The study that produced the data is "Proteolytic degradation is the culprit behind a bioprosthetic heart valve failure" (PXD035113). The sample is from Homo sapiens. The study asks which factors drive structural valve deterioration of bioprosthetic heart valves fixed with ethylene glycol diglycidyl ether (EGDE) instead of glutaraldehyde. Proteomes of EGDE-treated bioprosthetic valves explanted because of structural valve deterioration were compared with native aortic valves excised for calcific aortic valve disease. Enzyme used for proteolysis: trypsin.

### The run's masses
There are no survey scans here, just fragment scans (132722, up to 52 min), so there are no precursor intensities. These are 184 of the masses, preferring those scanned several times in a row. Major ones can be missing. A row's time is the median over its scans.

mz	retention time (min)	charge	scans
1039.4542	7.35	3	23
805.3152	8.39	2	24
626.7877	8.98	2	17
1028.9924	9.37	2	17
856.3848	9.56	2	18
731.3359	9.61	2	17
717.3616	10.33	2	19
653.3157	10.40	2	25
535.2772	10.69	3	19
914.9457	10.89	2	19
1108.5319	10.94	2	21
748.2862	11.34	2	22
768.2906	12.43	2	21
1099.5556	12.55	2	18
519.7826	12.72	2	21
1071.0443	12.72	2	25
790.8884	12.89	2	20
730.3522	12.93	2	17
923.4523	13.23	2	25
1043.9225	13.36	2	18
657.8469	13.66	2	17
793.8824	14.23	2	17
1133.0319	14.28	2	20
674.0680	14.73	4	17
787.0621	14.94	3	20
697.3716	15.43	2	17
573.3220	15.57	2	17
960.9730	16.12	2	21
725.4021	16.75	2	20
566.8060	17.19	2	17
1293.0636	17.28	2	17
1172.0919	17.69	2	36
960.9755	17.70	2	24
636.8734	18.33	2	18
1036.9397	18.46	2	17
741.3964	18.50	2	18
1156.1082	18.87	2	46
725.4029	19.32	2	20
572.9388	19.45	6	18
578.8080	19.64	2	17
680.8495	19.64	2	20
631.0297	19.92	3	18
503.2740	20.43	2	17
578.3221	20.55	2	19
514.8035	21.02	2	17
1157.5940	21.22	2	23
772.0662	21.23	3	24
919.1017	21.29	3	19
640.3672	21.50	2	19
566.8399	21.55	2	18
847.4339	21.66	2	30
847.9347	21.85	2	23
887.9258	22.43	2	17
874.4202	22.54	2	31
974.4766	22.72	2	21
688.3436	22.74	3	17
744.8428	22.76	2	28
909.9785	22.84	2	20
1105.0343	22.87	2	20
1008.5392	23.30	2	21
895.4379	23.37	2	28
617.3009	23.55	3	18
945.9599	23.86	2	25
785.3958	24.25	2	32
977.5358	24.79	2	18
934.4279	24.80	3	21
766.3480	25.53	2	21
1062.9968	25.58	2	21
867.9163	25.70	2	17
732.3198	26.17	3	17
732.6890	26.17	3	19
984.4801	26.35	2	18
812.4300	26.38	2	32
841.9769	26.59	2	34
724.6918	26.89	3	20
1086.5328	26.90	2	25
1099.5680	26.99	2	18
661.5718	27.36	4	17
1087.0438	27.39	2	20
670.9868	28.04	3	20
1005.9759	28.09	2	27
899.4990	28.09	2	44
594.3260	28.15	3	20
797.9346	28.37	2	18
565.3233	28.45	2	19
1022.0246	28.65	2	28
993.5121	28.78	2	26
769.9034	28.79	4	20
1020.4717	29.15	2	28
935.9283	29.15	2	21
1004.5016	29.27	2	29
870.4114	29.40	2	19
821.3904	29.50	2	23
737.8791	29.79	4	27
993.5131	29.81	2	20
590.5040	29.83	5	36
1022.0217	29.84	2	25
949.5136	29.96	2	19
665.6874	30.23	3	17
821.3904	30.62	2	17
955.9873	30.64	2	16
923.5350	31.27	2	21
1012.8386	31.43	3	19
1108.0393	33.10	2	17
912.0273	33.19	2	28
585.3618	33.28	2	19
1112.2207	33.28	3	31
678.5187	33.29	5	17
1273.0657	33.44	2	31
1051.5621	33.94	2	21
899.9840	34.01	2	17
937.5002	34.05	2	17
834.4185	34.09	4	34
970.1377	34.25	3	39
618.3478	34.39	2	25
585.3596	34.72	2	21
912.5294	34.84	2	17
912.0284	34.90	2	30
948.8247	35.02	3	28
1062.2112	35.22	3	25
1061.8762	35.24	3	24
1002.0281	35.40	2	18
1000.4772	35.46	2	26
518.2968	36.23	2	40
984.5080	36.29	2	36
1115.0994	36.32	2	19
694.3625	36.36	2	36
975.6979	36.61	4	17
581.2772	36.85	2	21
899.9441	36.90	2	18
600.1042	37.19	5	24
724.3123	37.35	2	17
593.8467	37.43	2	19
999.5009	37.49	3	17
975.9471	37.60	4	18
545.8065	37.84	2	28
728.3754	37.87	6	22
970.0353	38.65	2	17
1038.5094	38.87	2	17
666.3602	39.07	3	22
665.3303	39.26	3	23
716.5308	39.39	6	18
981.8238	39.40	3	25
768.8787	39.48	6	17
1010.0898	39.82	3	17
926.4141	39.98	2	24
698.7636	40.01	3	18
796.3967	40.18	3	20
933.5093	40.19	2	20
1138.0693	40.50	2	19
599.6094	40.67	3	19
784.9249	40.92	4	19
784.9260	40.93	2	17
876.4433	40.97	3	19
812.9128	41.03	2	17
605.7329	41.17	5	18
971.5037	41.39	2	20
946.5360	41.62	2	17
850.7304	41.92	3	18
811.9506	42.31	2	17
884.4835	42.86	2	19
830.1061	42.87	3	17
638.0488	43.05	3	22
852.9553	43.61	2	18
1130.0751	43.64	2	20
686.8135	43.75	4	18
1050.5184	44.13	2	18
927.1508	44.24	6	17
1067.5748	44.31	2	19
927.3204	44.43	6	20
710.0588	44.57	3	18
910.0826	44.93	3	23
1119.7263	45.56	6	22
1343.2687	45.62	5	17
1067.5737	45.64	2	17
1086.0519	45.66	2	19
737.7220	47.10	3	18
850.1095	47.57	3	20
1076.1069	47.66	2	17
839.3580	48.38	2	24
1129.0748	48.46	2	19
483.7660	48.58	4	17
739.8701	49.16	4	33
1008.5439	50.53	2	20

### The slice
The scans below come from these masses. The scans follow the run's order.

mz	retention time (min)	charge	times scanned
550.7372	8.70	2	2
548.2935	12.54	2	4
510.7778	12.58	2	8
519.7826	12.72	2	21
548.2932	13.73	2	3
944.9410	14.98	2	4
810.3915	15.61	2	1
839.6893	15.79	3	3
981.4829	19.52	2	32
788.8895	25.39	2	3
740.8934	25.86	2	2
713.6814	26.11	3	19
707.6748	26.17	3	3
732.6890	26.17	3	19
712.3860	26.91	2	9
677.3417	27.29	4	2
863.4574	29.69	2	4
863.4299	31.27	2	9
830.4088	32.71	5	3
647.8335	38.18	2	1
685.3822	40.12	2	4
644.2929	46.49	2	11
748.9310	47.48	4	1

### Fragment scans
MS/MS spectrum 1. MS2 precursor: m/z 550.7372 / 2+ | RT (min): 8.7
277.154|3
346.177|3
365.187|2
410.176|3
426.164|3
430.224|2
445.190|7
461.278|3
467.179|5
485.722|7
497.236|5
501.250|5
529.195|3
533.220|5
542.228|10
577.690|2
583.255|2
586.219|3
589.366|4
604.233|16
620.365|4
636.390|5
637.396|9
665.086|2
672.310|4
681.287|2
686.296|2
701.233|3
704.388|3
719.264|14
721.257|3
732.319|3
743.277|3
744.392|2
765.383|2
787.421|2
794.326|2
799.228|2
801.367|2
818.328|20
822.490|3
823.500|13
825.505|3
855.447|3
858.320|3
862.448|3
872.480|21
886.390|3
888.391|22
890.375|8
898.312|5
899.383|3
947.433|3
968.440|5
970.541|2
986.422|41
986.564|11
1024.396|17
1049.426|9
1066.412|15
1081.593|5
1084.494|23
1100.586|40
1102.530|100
Assignment: NPAVDHC[+57.0215]C[+57.0215]K (0.99)
What each peak is:
ion	m/z
y8	986.422
y6	818.328
y4	604.233
y5	719.264
p-NH3++	542.228
y7++	445.190
y3	467.179
b5	497.236
b4-NH3	365.187
b7	794.326

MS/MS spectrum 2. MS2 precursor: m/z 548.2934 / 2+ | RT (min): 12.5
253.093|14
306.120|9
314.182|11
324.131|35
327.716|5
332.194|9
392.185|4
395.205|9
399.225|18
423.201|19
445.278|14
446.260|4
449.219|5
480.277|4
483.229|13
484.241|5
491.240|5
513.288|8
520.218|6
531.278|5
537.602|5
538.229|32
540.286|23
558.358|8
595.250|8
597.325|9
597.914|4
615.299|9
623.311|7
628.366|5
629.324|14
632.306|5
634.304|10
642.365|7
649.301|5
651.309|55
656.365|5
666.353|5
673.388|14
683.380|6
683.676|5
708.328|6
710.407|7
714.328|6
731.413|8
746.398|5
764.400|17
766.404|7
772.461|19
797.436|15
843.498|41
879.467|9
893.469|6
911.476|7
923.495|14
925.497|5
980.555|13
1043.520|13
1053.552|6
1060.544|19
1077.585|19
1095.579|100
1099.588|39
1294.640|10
Assignment: no reliable match

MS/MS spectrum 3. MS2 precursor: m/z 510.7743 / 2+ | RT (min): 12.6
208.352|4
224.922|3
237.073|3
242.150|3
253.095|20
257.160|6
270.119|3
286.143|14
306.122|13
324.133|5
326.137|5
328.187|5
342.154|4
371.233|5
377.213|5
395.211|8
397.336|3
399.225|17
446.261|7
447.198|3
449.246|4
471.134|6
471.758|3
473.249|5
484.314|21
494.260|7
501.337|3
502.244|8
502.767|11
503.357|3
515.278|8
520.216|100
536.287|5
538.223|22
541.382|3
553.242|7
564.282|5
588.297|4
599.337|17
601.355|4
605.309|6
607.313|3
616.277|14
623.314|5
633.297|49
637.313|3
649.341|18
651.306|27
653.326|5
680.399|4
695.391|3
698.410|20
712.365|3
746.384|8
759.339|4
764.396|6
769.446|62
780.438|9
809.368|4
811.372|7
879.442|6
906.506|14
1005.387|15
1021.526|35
Assignment: unknown

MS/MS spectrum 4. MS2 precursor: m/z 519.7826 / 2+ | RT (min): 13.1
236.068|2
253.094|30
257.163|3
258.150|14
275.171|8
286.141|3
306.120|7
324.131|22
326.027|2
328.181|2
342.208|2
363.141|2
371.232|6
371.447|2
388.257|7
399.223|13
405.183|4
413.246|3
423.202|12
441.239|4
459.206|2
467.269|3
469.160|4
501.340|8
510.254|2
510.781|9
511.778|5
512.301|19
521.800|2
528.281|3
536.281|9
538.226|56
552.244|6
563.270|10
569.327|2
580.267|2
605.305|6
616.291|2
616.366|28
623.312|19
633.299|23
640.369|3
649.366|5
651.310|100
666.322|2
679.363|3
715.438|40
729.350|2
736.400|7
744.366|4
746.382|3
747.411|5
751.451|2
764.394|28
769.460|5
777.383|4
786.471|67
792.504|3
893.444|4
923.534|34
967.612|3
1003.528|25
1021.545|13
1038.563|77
Assignment: DHAVDLIQK (0.99)
What each peak is:
ion	m/z
b6	651.310
p	1038.563
y7	786.471
b5	538.226
y6	715.438
y8	923.534
b2	253.094
b7	764.394
y5	616.366
b6-H2O	633.299
b3	324.131
a6	623.312
y2-NH3	258.150
int. AVDL	399.223
b4	423.202
p-H2O++	510.781
y4	501.340
y2	275.171
y3	388.257
b3-H2O	306.120
a7	736.400
y3-NH3	371.232
b4-H2O	405.183
b7-H2O	746.382
int. AVD	286.141
y2-H2O	257.163

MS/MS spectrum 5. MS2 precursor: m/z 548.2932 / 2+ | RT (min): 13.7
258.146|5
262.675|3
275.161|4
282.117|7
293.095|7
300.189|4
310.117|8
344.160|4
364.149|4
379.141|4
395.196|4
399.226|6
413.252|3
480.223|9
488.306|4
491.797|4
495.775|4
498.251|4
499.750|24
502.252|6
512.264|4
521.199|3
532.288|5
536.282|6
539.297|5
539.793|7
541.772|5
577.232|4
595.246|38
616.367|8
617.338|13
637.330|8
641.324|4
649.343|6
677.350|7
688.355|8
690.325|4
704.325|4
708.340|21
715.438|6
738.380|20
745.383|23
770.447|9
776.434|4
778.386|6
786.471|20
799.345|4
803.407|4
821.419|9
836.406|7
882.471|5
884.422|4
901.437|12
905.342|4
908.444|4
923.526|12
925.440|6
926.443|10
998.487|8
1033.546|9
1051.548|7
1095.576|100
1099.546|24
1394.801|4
Assignment: [+57.0215]-DHAVDLIQK (0.50) or D[+57.0215]HAVDLIQK (0.20) or DH[+57.0215]AVDLIQK (0.20)
What each peak is, taking the likeliest candidate:
ion	m/z
b5	595.246
b6	708.340
y7	786.471
y8	923.526
b4	480.223
b7	821.419
y5	616.367
b2	310.117
a2	282.117
int. AVDL	399.226
y6	715.438
p-H2O++	539.297
y2-NH3	258.146
b7-H2O	803.407
b5-H2O	577.232
b6-H2O	690.325

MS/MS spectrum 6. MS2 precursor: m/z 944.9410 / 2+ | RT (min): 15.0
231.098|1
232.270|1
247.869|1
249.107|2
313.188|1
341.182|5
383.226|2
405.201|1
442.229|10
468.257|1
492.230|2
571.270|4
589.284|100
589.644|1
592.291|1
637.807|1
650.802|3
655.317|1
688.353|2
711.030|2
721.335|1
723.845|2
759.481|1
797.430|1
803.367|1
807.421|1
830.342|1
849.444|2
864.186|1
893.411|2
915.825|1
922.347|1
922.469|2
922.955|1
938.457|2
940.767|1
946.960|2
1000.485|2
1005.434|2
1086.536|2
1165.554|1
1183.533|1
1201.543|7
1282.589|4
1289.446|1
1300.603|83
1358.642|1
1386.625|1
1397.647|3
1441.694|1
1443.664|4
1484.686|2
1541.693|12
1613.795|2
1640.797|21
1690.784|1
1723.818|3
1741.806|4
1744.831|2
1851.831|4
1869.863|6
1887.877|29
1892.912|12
Assignment: VTTVASHTSDSDVPSGVTE (0.99)
What each peak is:
ion	m/z
y6	589.284
b13	1300.603
b17	1640.797
b16	1541.693
int. PSGVT	442.229
b12	1201.543
int. VPSG	341.182
b13-H2O	1282.589
y6-H2O	571.270
b18	1741.806
b18-H2O	1723.818
b13++	650.802
b14	1397.647
y7	688.353
y10	1005.434
y5	492.230
b4-H2O	383.226
b15	1484.686
y2	249.107
b8	797.430
y8	803.367
y4	405.201
b12-H2O	1183.533
y2-H2O	231.098

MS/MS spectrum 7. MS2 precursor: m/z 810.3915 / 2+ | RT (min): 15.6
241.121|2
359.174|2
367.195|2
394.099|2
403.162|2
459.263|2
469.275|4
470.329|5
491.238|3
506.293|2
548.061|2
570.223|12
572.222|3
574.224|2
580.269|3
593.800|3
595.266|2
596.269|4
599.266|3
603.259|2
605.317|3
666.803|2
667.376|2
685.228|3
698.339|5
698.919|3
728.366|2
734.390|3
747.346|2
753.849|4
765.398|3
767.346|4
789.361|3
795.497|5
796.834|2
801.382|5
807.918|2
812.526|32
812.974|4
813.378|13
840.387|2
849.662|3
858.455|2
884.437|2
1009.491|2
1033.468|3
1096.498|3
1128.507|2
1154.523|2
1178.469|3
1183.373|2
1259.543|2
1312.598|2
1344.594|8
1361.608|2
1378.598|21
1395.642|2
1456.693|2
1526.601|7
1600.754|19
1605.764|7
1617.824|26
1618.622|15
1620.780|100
Assignment: LKTEDTAVYYC[+57.0215]TR (0.80) or something else (0.20)
What each peak is:
ion	m/z
y11	1378.598
b11	1344.594
p-H2O++	801.382
y12++	753.849
y4	599.266
y8	1033.468
y10-H2O	1259.543
b8	858.455

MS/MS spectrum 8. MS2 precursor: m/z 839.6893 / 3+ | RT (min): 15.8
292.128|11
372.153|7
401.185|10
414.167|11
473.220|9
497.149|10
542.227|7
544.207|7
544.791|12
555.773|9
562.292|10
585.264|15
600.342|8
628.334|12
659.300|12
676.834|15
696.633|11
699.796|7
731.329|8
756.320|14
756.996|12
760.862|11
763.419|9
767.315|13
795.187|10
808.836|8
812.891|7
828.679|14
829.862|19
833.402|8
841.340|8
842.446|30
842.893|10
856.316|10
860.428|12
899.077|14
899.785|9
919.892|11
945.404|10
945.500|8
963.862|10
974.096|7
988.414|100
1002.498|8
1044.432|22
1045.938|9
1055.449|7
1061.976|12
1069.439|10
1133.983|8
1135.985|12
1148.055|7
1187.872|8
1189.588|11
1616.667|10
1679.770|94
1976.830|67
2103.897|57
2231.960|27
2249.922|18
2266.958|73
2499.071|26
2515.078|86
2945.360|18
Assignment: SYYQSC[+57.0215]C[+57.0215]TDYTAEC[+57.0215]KPQVTR (0.85) or something else (0.15)
What each peak is:
ion	m/z
y16++	988.414
y18	2266.958
y17	2103.897
y18-NH3	2249.922
y11++	676.834
y18+++	756.320
b3	414.167
y10	1189.588
y18++	1133.983
y5	600.342
b4	542.227

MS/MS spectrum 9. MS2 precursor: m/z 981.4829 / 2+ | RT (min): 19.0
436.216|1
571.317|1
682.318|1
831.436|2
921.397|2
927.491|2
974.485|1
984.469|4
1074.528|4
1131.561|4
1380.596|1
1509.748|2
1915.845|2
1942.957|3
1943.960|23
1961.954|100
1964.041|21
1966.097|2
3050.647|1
Assignment: no confident match

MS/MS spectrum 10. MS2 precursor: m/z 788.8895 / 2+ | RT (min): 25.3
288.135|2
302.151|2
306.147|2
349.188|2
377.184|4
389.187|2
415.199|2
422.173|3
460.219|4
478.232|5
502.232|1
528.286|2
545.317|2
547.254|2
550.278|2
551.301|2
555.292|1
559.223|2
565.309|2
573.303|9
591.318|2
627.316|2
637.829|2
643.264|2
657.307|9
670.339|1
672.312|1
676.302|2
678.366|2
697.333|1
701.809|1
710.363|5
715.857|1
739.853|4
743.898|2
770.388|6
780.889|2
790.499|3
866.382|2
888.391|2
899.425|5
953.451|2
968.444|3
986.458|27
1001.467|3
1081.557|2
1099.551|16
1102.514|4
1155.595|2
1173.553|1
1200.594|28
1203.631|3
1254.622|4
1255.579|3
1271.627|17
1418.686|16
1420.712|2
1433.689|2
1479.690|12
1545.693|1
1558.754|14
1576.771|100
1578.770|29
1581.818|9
Assignment: [+57.0215]-MLSPANSLDIAMEK (0.35) or M[+57.0215]LSPANSLDIAMEK (0.05) or something else (0.60)
What each peak is, taking the likeliest candidate:
ion	m/z
p	1576.771
b9	986.458
b10	1099.551
y5-H2O	573.303
y4	478.232
y4-H2O	460.219
b9-H2O	968.444
y5	591.318
b3	389.187
b2	302.151
y9-NH3++	502.232

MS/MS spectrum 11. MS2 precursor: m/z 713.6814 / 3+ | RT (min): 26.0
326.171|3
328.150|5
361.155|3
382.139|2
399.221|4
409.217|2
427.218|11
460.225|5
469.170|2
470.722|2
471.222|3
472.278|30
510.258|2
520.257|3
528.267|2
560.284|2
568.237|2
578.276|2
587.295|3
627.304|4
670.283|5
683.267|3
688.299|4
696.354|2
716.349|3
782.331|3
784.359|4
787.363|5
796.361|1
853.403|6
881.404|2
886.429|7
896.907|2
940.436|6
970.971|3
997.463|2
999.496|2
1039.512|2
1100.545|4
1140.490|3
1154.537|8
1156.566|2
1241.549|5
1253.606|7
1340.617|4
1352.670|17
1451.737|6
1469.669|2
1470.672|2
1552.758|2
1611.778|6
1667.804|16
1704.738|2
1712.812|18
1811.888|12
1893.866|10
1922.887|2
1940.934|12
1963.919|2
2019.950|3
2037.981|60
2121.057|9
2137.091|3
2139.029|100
Assignment: TPEVTC[+57.0215]VVVDVSHEDPEVK (0.99)
What each peak is:
ion	m/z
p	2139.029
y18	2037.981
y4	472.278
y15	1712.812
y12	1352.670
y17	1940.934
y16	1811.888
b4	427.218
b17	1893.866
y10	1154.537
b8	886.429
y11	1253.606
y14	1611.778
y8	940.436
y7	853.403
y13	1451.737
b6-H2O	670.283
b3	328.150
b7	787.363
int. VTC[+57.0215]V	460.225
y11++	627.304
a4	399.221
b10	1100.545
b6	688.299
y9++	520.257
y18-H2O	2019.950
y6	716.349
int. PEV	326.171
y5	587.295
int. VTC[+57.0215]	361.155
y17++	970.971
b14	1552.758
b5	528.267
y17-H2O	1922.887
y8++	470.722
int. SHED	469.170
b5-H2O	510.258
int. HED	382.139
y9	1039.512

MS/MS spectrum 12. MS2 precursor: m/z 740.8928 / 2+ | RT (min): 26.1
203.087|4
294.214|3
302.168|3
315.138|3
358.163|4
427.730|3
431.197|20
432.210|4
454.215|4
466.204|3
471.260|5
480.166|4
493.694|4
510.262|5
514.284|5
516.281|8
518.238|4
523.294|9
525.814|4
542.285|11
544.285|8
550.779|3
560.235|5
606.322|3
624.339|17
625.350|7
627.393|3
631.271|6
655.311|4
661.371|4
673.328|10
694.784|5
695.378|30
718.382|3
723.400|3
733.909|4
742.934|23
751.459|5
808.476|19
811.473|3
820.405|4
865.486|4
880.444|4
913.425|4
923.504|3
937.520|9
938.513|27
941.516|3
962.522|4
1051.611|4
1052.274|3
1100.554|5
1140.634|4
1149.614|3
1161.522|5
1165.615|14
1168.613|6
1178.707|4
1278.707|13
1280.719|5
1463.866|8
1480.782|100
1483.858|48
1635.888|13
Assignment: unidentified

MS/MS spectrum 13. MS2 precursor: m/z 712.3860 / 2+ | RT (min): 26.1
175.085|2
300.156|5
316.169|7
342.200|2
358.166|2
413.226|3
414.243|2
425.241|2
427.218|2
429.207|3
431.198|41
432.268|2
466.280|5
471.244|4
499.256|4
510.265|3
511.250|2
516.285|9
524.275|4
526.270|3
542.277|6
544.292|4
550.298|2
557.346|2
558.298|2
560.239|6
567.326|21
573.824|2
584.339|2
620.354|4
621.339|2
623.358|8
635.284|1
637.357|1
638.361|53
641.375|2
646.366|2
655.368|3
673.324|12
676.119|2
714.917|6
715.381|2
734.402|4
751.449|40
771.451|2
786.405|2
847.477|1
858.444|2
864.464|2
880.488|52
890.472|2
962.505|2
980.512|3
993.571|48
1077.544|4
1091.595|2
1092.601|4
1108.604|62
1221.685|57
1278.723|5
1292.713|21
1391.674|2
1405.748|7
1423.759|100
Assignment: MALDIEIATYRK (0.99)
What each peak is:
ion	m/z
p	1423.759
y9	1108.604
y10	1221.685
y5	638.361
y7	880.488
y8	993.571
b4	431.198
y6	751.449
y4	567.326
y11	1292.713
b6	673.324
b3	316.169
int. ALD	300.156
y3	466.280
y5-H2O	620.354
int. LDIE	471.244
b5-H2O	526.270
int. LDI	342.200
b7	786.405
y4-NH3	550.298
y5-NH3	621.339

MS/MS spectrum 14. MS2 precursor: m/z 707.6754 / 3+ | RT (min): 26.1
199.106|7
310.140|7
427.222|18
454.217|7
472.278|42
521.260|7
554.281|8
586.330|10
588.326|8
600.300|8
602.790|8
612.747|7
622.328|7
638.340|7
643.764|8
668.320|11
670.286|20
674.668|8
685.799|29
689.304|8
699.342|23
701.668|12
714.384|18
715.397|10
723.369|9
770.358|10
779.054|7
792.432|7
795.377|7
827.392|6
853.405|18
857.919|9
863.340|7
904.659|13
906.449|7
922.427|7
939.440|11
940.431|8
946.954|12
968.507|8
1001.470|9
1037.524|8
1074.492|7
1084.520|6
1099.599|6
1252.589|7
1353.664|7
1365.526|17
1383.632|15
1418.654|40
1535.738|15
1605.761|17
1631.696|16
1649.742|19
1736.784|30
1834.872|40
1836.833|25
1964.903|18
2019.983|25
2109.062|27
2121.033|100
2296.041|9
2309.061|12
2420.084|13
Assignment: TPE[-18.0106]VTC[+57.0215]VVVDVSHEDPEVK (0.10) or TPEVTC[+57.0215]VVVD[-18.0106]VSHEDPEVK (0.10) or TPEVT[-18.0106]C[+57.0215]VVVDVSHEDPEVK (0.10) or something else (0.70)
What each peak is, taking the likeliest candidate:
ion	m/z
y4	472.278
y18	2019.983
b6	670.286
b15	1649.742
y7	853.405
p-H2O+++	701.668
y12-NH3++	668.320
y18-H2O++	1001.470
y8	940.431
b2	199.106
y16++	906.449
b3	310.140
y8-H2O	922.427

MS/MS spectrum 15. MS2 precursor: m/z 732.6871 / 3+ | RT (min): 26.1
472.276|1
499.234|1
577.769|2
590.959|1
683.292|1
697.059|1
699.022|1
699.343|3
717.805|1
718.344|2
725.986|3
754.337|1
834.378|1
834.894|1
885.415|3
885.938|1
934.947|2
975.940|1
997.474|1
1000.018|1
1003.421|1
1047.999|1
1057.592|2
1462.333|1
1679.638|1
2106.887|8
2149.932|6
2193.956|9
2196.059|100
Assignment: TPEVTC[+57.0215]VVVDVSH[+57.0215]EDPEVK (0.20) or TPEVTC[+57.0215]VVVDVSHED[+57.0215]PEVK (0.10) or TPEVTC[+57.0215]VVVDVSHE[+57.0215]DPEVK (0.10) or something else (0.60)
What each peak is, taking the likeliest candidate:
ion	m/z
y15++	885.415
y16++	934.947
y14++	834.894
y8	997.474
b17++	975.940
y8++	499.234
y18++	1047.999
y4	472.276

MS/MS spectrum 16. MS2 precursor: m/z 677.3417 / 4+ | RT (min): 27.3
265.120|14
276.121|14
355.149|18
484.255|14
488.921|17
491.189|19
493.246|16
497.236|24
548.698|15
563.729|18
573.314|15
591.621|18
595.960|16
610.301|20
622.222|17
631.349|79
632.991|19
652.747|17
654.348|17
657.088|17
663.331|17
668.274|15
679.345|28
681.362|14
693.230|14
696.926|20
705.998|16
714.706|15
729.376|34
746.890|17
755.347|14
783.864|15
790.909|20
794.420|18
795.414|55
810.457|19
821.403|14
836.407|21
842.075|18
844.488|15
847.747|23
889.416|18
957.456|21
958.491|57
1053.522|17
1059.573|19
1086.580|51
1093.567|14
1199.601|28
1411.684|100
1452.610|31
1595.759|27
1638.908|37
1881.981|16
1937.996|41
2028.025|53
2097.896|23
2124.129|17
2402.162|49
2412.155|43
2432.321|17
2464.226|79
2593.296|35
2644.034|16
Assignment: IEYDTFGELKVPNDKYYGAQTVR (0.90)
What each peak is:
ion	m/z
y12	1411.684
y6	631.349
y21	2464.226
y17	1937.996
y22	2593.296
y19+++	729.376
y7	794.420
y13-H2O++	746.890
y19++	1093.567

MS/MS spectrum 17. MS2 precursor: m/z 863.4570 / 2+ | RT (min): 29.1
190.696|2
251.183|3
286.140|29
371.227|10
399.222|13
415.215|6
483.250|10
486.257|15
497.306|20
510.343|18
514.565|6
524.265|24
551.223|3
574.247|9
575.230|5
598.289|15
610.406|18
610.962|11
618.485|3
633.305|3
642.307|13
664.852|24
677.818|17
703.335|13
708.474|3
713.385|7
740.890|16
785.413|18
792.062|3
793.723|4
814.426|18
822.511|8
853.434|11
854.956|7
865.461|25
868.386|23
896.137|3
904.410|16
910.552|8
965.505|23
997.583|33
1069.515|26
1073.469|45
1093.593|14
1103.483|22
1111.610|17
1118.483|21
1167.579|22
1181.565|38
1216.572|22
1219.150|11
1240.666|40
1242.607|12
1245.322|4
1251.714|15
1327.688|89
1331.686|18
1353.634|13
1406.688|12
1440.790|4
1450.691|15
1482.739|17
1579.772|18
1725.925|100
Assignment: VGELSEDSSNVVHLIK (0.99)
What each peak is:
ion	m/z
y12	1327.688
y11	1240.666
b3	286.140
b12	1216.572
y14++	785.413
y4	510.343
b15	1579.772
y10	1111.610
b5	486.257
y10-H2O	1093.593
b13	1353.634
b4	399.222
a4	371.227
y7	822.511
p-NH3++	854.956
y13	1440.790
y6	708.474

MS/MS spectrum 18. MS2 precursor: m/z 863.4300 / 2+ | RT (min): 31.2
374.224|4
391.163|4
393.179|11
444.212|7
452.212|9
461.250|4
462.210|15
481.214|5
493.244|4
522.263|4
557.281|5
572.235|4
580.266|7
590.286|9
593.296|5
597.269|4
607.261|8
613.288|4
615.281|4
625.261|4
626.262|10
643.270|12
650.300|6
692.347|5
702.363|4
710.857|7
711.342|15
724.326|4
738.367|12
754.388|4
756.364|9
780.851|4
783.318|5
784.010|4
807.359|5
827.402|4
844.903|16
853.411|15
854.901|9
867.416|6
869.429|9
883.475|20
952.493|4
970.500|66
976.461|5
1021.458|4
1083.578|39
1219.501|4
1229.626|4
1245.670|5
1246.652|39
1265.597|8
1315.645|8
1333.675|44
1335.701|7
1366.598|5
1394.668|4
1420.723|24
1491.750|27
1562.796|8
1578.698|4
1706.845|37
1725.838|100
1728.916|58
Assignment: YAASSYLSLT[-18.0106]PEQWK (0.65) or YAASSYLSLTPE[-18.0106]QWK (0.15) or YAASSYLS[-18.0106]LTPEQWK (0.05) or something else (0.15)
What each peak is, taking the likeliest candidate:
ion	m/z
y8	970.500
y11	1333.675
y9	1083.578
y10	1246.652
y13	1491.750
y12	1420.723
y7	883.475
b6	643.270
b4	393.179
b7	756.364
y4	590.286
p-NH3++	854.901
y14	1562.796
b12	1265.597
y11-H2O	1315.645
y12++	710.857
y10-NH3	1229.626
y3	461.250
a6	615.281
y8-H2O	952.493
b6-H2O	625.261

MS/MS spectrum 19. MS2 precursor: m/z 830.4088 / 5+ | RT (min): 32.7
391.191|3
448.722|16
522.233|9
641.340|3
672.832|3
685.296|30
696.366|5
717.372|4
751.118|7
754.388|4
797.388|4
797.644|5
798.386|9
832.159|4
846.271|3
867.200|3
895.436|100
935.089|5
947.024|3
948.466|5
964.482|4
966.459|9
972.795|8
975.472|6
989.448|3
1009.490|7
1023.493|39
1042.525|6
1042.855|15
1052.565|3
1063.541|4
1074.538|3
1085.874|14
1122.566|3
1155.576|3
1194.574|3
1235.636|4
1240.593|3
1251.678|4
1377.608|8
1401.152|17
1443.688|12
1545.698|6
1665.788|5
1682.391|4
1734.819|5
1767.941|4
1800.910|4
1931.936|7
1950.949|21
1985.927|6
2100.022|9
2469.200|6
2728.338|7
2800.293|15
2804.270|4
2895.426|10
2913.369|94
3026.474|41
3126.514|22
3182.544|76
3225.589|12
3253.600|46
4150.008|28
Assignment: LRGEQMASYFGHSVAVTDVNGDGRHDLLVGAPLYMESR (0.90)
What each peak is:
ion	m/z
y7	895.436
b27	2913.369
b30	3182.544
b31	3253.600
b28	3026.474
y9	1023.493
y5	685.296
b29+++ M+1	1042.855
b26	2800.293
a31	3225.589
y4	522.233
y6	798.386
y8	966.459
y19	2100.022
b28+++	1009.490
b18-H2O	1931.936
b29+++	1042.525
b14-H2O	1545.698
b18++	975.472
y8-H2O	948.466
y11	1235.636
y10	1122.566
y3	391.191
b11	1240.593

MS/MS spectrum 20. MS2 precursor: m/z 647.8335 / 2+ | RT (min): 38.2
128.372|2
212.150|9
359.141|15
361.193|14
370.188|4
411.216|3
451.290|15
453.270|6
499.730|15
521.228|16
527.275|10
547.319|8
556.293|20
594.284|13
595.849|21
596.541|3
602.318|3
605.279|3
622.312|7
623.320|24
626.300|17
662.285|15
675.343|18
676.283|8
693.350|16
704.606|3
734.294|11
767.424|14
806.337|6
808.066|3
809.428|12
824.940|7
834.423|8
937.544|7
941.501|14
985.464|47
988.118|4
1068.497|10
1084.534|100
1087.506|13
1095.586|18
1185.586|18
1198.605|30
Assignment: PLVYEAFNWR (0.98)
What each peak is:
ion	m/z
y8	1084.534
y7	985.464
y5	693.350
y2	361.193
y4	622.312
y4-NH3	605.279
b5	602.318

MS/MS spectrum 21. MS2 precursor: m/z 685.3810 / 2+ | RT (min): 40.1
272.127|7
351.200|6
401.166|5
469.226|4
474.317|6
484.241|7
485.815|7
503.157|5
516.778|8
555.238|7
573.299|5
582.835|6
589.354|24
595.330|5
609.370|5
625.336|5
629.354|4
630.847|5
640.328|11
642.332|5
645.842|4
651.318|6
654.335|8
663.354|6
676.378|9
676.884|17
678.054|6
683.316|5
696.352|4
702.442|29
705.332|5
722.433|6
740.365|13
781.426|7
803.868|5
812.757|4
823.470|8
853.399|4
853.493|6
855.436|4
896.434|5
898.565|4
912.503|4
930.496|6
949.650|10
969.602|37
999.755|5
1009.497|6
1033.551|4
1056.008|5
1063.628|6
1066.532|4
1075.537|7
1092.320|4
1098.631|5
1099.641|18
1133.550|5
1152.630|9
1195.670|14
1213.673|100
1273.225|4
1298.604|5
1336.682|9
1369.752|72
Assignment: GVDEAT[-18.0106]IIDILTK (0.85) or something else (0.15)
What each peak is:
ion	m/z
y11	1213.673
p	1369.752
y9	969.602
y6	702.442
y5	589.354
y11-H2O	1195.670
p-H2O++	676.378
b3	272.127
b6	555.238
y10	1098.631
b9	896.434
b4	401.166
y8	898.565

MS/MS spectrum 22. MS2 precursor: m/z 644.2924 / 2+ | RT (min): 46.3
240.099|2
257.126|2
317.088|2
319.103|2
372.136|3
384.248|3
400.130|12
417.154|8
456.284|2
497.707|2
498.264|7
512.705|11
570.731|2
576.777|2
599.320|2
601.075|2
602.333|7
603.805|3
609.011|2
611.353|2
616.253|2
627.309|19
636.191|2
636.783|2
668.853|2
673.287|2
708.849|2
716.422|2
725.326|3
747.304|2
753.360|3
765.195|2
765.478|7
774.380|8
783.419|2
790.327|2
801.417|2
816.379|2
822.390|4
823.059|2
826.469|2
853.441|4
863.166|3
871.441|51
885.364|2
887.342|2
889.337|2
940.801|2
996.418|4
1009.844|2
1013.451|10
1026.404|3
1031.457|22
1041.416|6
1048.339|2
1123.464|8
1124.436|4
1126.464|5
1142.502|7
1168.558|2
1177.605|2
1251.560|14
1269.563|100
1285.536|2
Assignment: QQC[+57.0215]PFEDHVK (0.99)
What each peak is:
ion	m/z
y7	871.441
y8	1031.457
y5	627.309
b3-NH3	400.130
b8-H2O++	512.705
y8-H2O	1013.451
b3	417.154
b9-H2O	1123.464
y6	774.380
y9-NH3	1142.502
y4	498.264
b9-NH3	1124.436
int. PFEDHV	725.326
b7-H2O	887.342
b2	257.126
b2-NH3	240.099
b6	790.327

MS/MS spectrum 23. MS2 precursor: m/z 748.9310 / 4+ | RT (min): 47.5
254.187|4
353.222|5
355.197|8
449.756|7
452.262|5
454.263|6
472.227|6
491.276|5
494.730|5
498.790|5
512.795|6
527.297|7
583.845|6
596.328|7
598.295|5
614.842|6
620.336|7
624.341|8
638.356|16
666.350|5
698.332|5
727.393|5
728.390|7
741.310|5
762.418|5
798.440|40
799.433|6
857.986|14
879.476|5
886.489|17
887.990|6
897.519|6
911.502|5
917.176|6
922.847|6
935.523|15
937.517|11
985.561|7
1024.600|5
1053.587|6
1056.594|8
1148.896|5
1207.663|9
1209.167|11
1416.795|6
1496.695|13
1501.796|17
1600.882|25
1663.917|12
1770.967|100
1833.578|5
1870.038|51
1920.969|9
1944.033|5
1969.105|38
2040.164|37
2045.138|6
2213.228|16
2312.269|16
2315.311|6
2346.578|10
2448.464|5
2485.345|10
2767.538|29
Assignment: IIPAIATTTAAVVGLVC[+57.0215]LELYKVVQGHR (0.90)
What each peak is:
ion	m/z
y15	1770.967
y16	1870.038
y17	1969.105
y18	2040.164
y13	1600.882
y12	1501.796
y16++	935.523
y23	2485.345
y22++	1207.663
y5	596.328
y26+++	922.847
int. PAIAT	454.263
y10++	614.842
b11	1024.600

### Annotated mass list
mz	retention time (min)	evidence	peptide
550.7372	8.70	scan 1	NPAVDHC[+57.0215]C[+57.0215]K
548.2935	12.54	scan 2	unassigned
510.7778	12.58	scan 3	unassigned
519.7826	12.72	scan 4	DHAVDLIQK
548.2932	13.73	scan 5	[+57.0215]-DHAVDLIQK (site uncertain)
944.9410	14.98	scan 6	VTTVASHTSDSDVPSGVTE
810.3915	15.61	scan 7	LKTEDTAVYYC[+57.0215]TR (uncertain)
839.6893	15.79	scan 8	SYYQSC[+57.0215]C[+57.0215]TDYTAEC[+57.0215]KPQVTR
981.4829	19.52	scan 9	unassigned
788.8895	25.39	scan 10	[+57.0215]-MLSPANSLDIAMEK (only a guess)
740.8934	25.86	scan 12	unassigned
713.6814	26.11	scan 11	TPEVTC[+57.0215]VVVDVSHEDPEVK
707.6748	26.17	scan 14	TPE[-18.0106]VTC[+57.0215]VVVDVSHEDPEVK (only a guess)
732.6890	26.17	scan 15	TPEVTC[+57.0215]VVVDVSH[+57.0215]EDPEVK (only a guess)
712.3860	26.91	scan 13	MALDIEIATYRK
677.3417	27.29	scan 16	IEYDTFGELKVPNDKYYGAQTVR
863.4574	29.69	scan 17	VGELSEDSSNVVHLIK
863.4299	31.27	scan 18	YAASSYLSLT[-18.0106]PEQWK (site uncertain)
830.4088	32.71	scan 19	LRGEQMASYFGHSVAVTDVNGDGRHDLLVGAPLYMESR
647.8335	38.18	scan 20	PLVYEAFNWR
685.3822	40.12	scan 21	GVDEAT[-18.0106]IIDILTK
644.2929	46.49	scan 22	QQC[+57.0215]PFEDHVK
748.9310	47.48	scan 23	IIPAIATTTAAVVGLVC[+57.0215]LELYKVVQGHR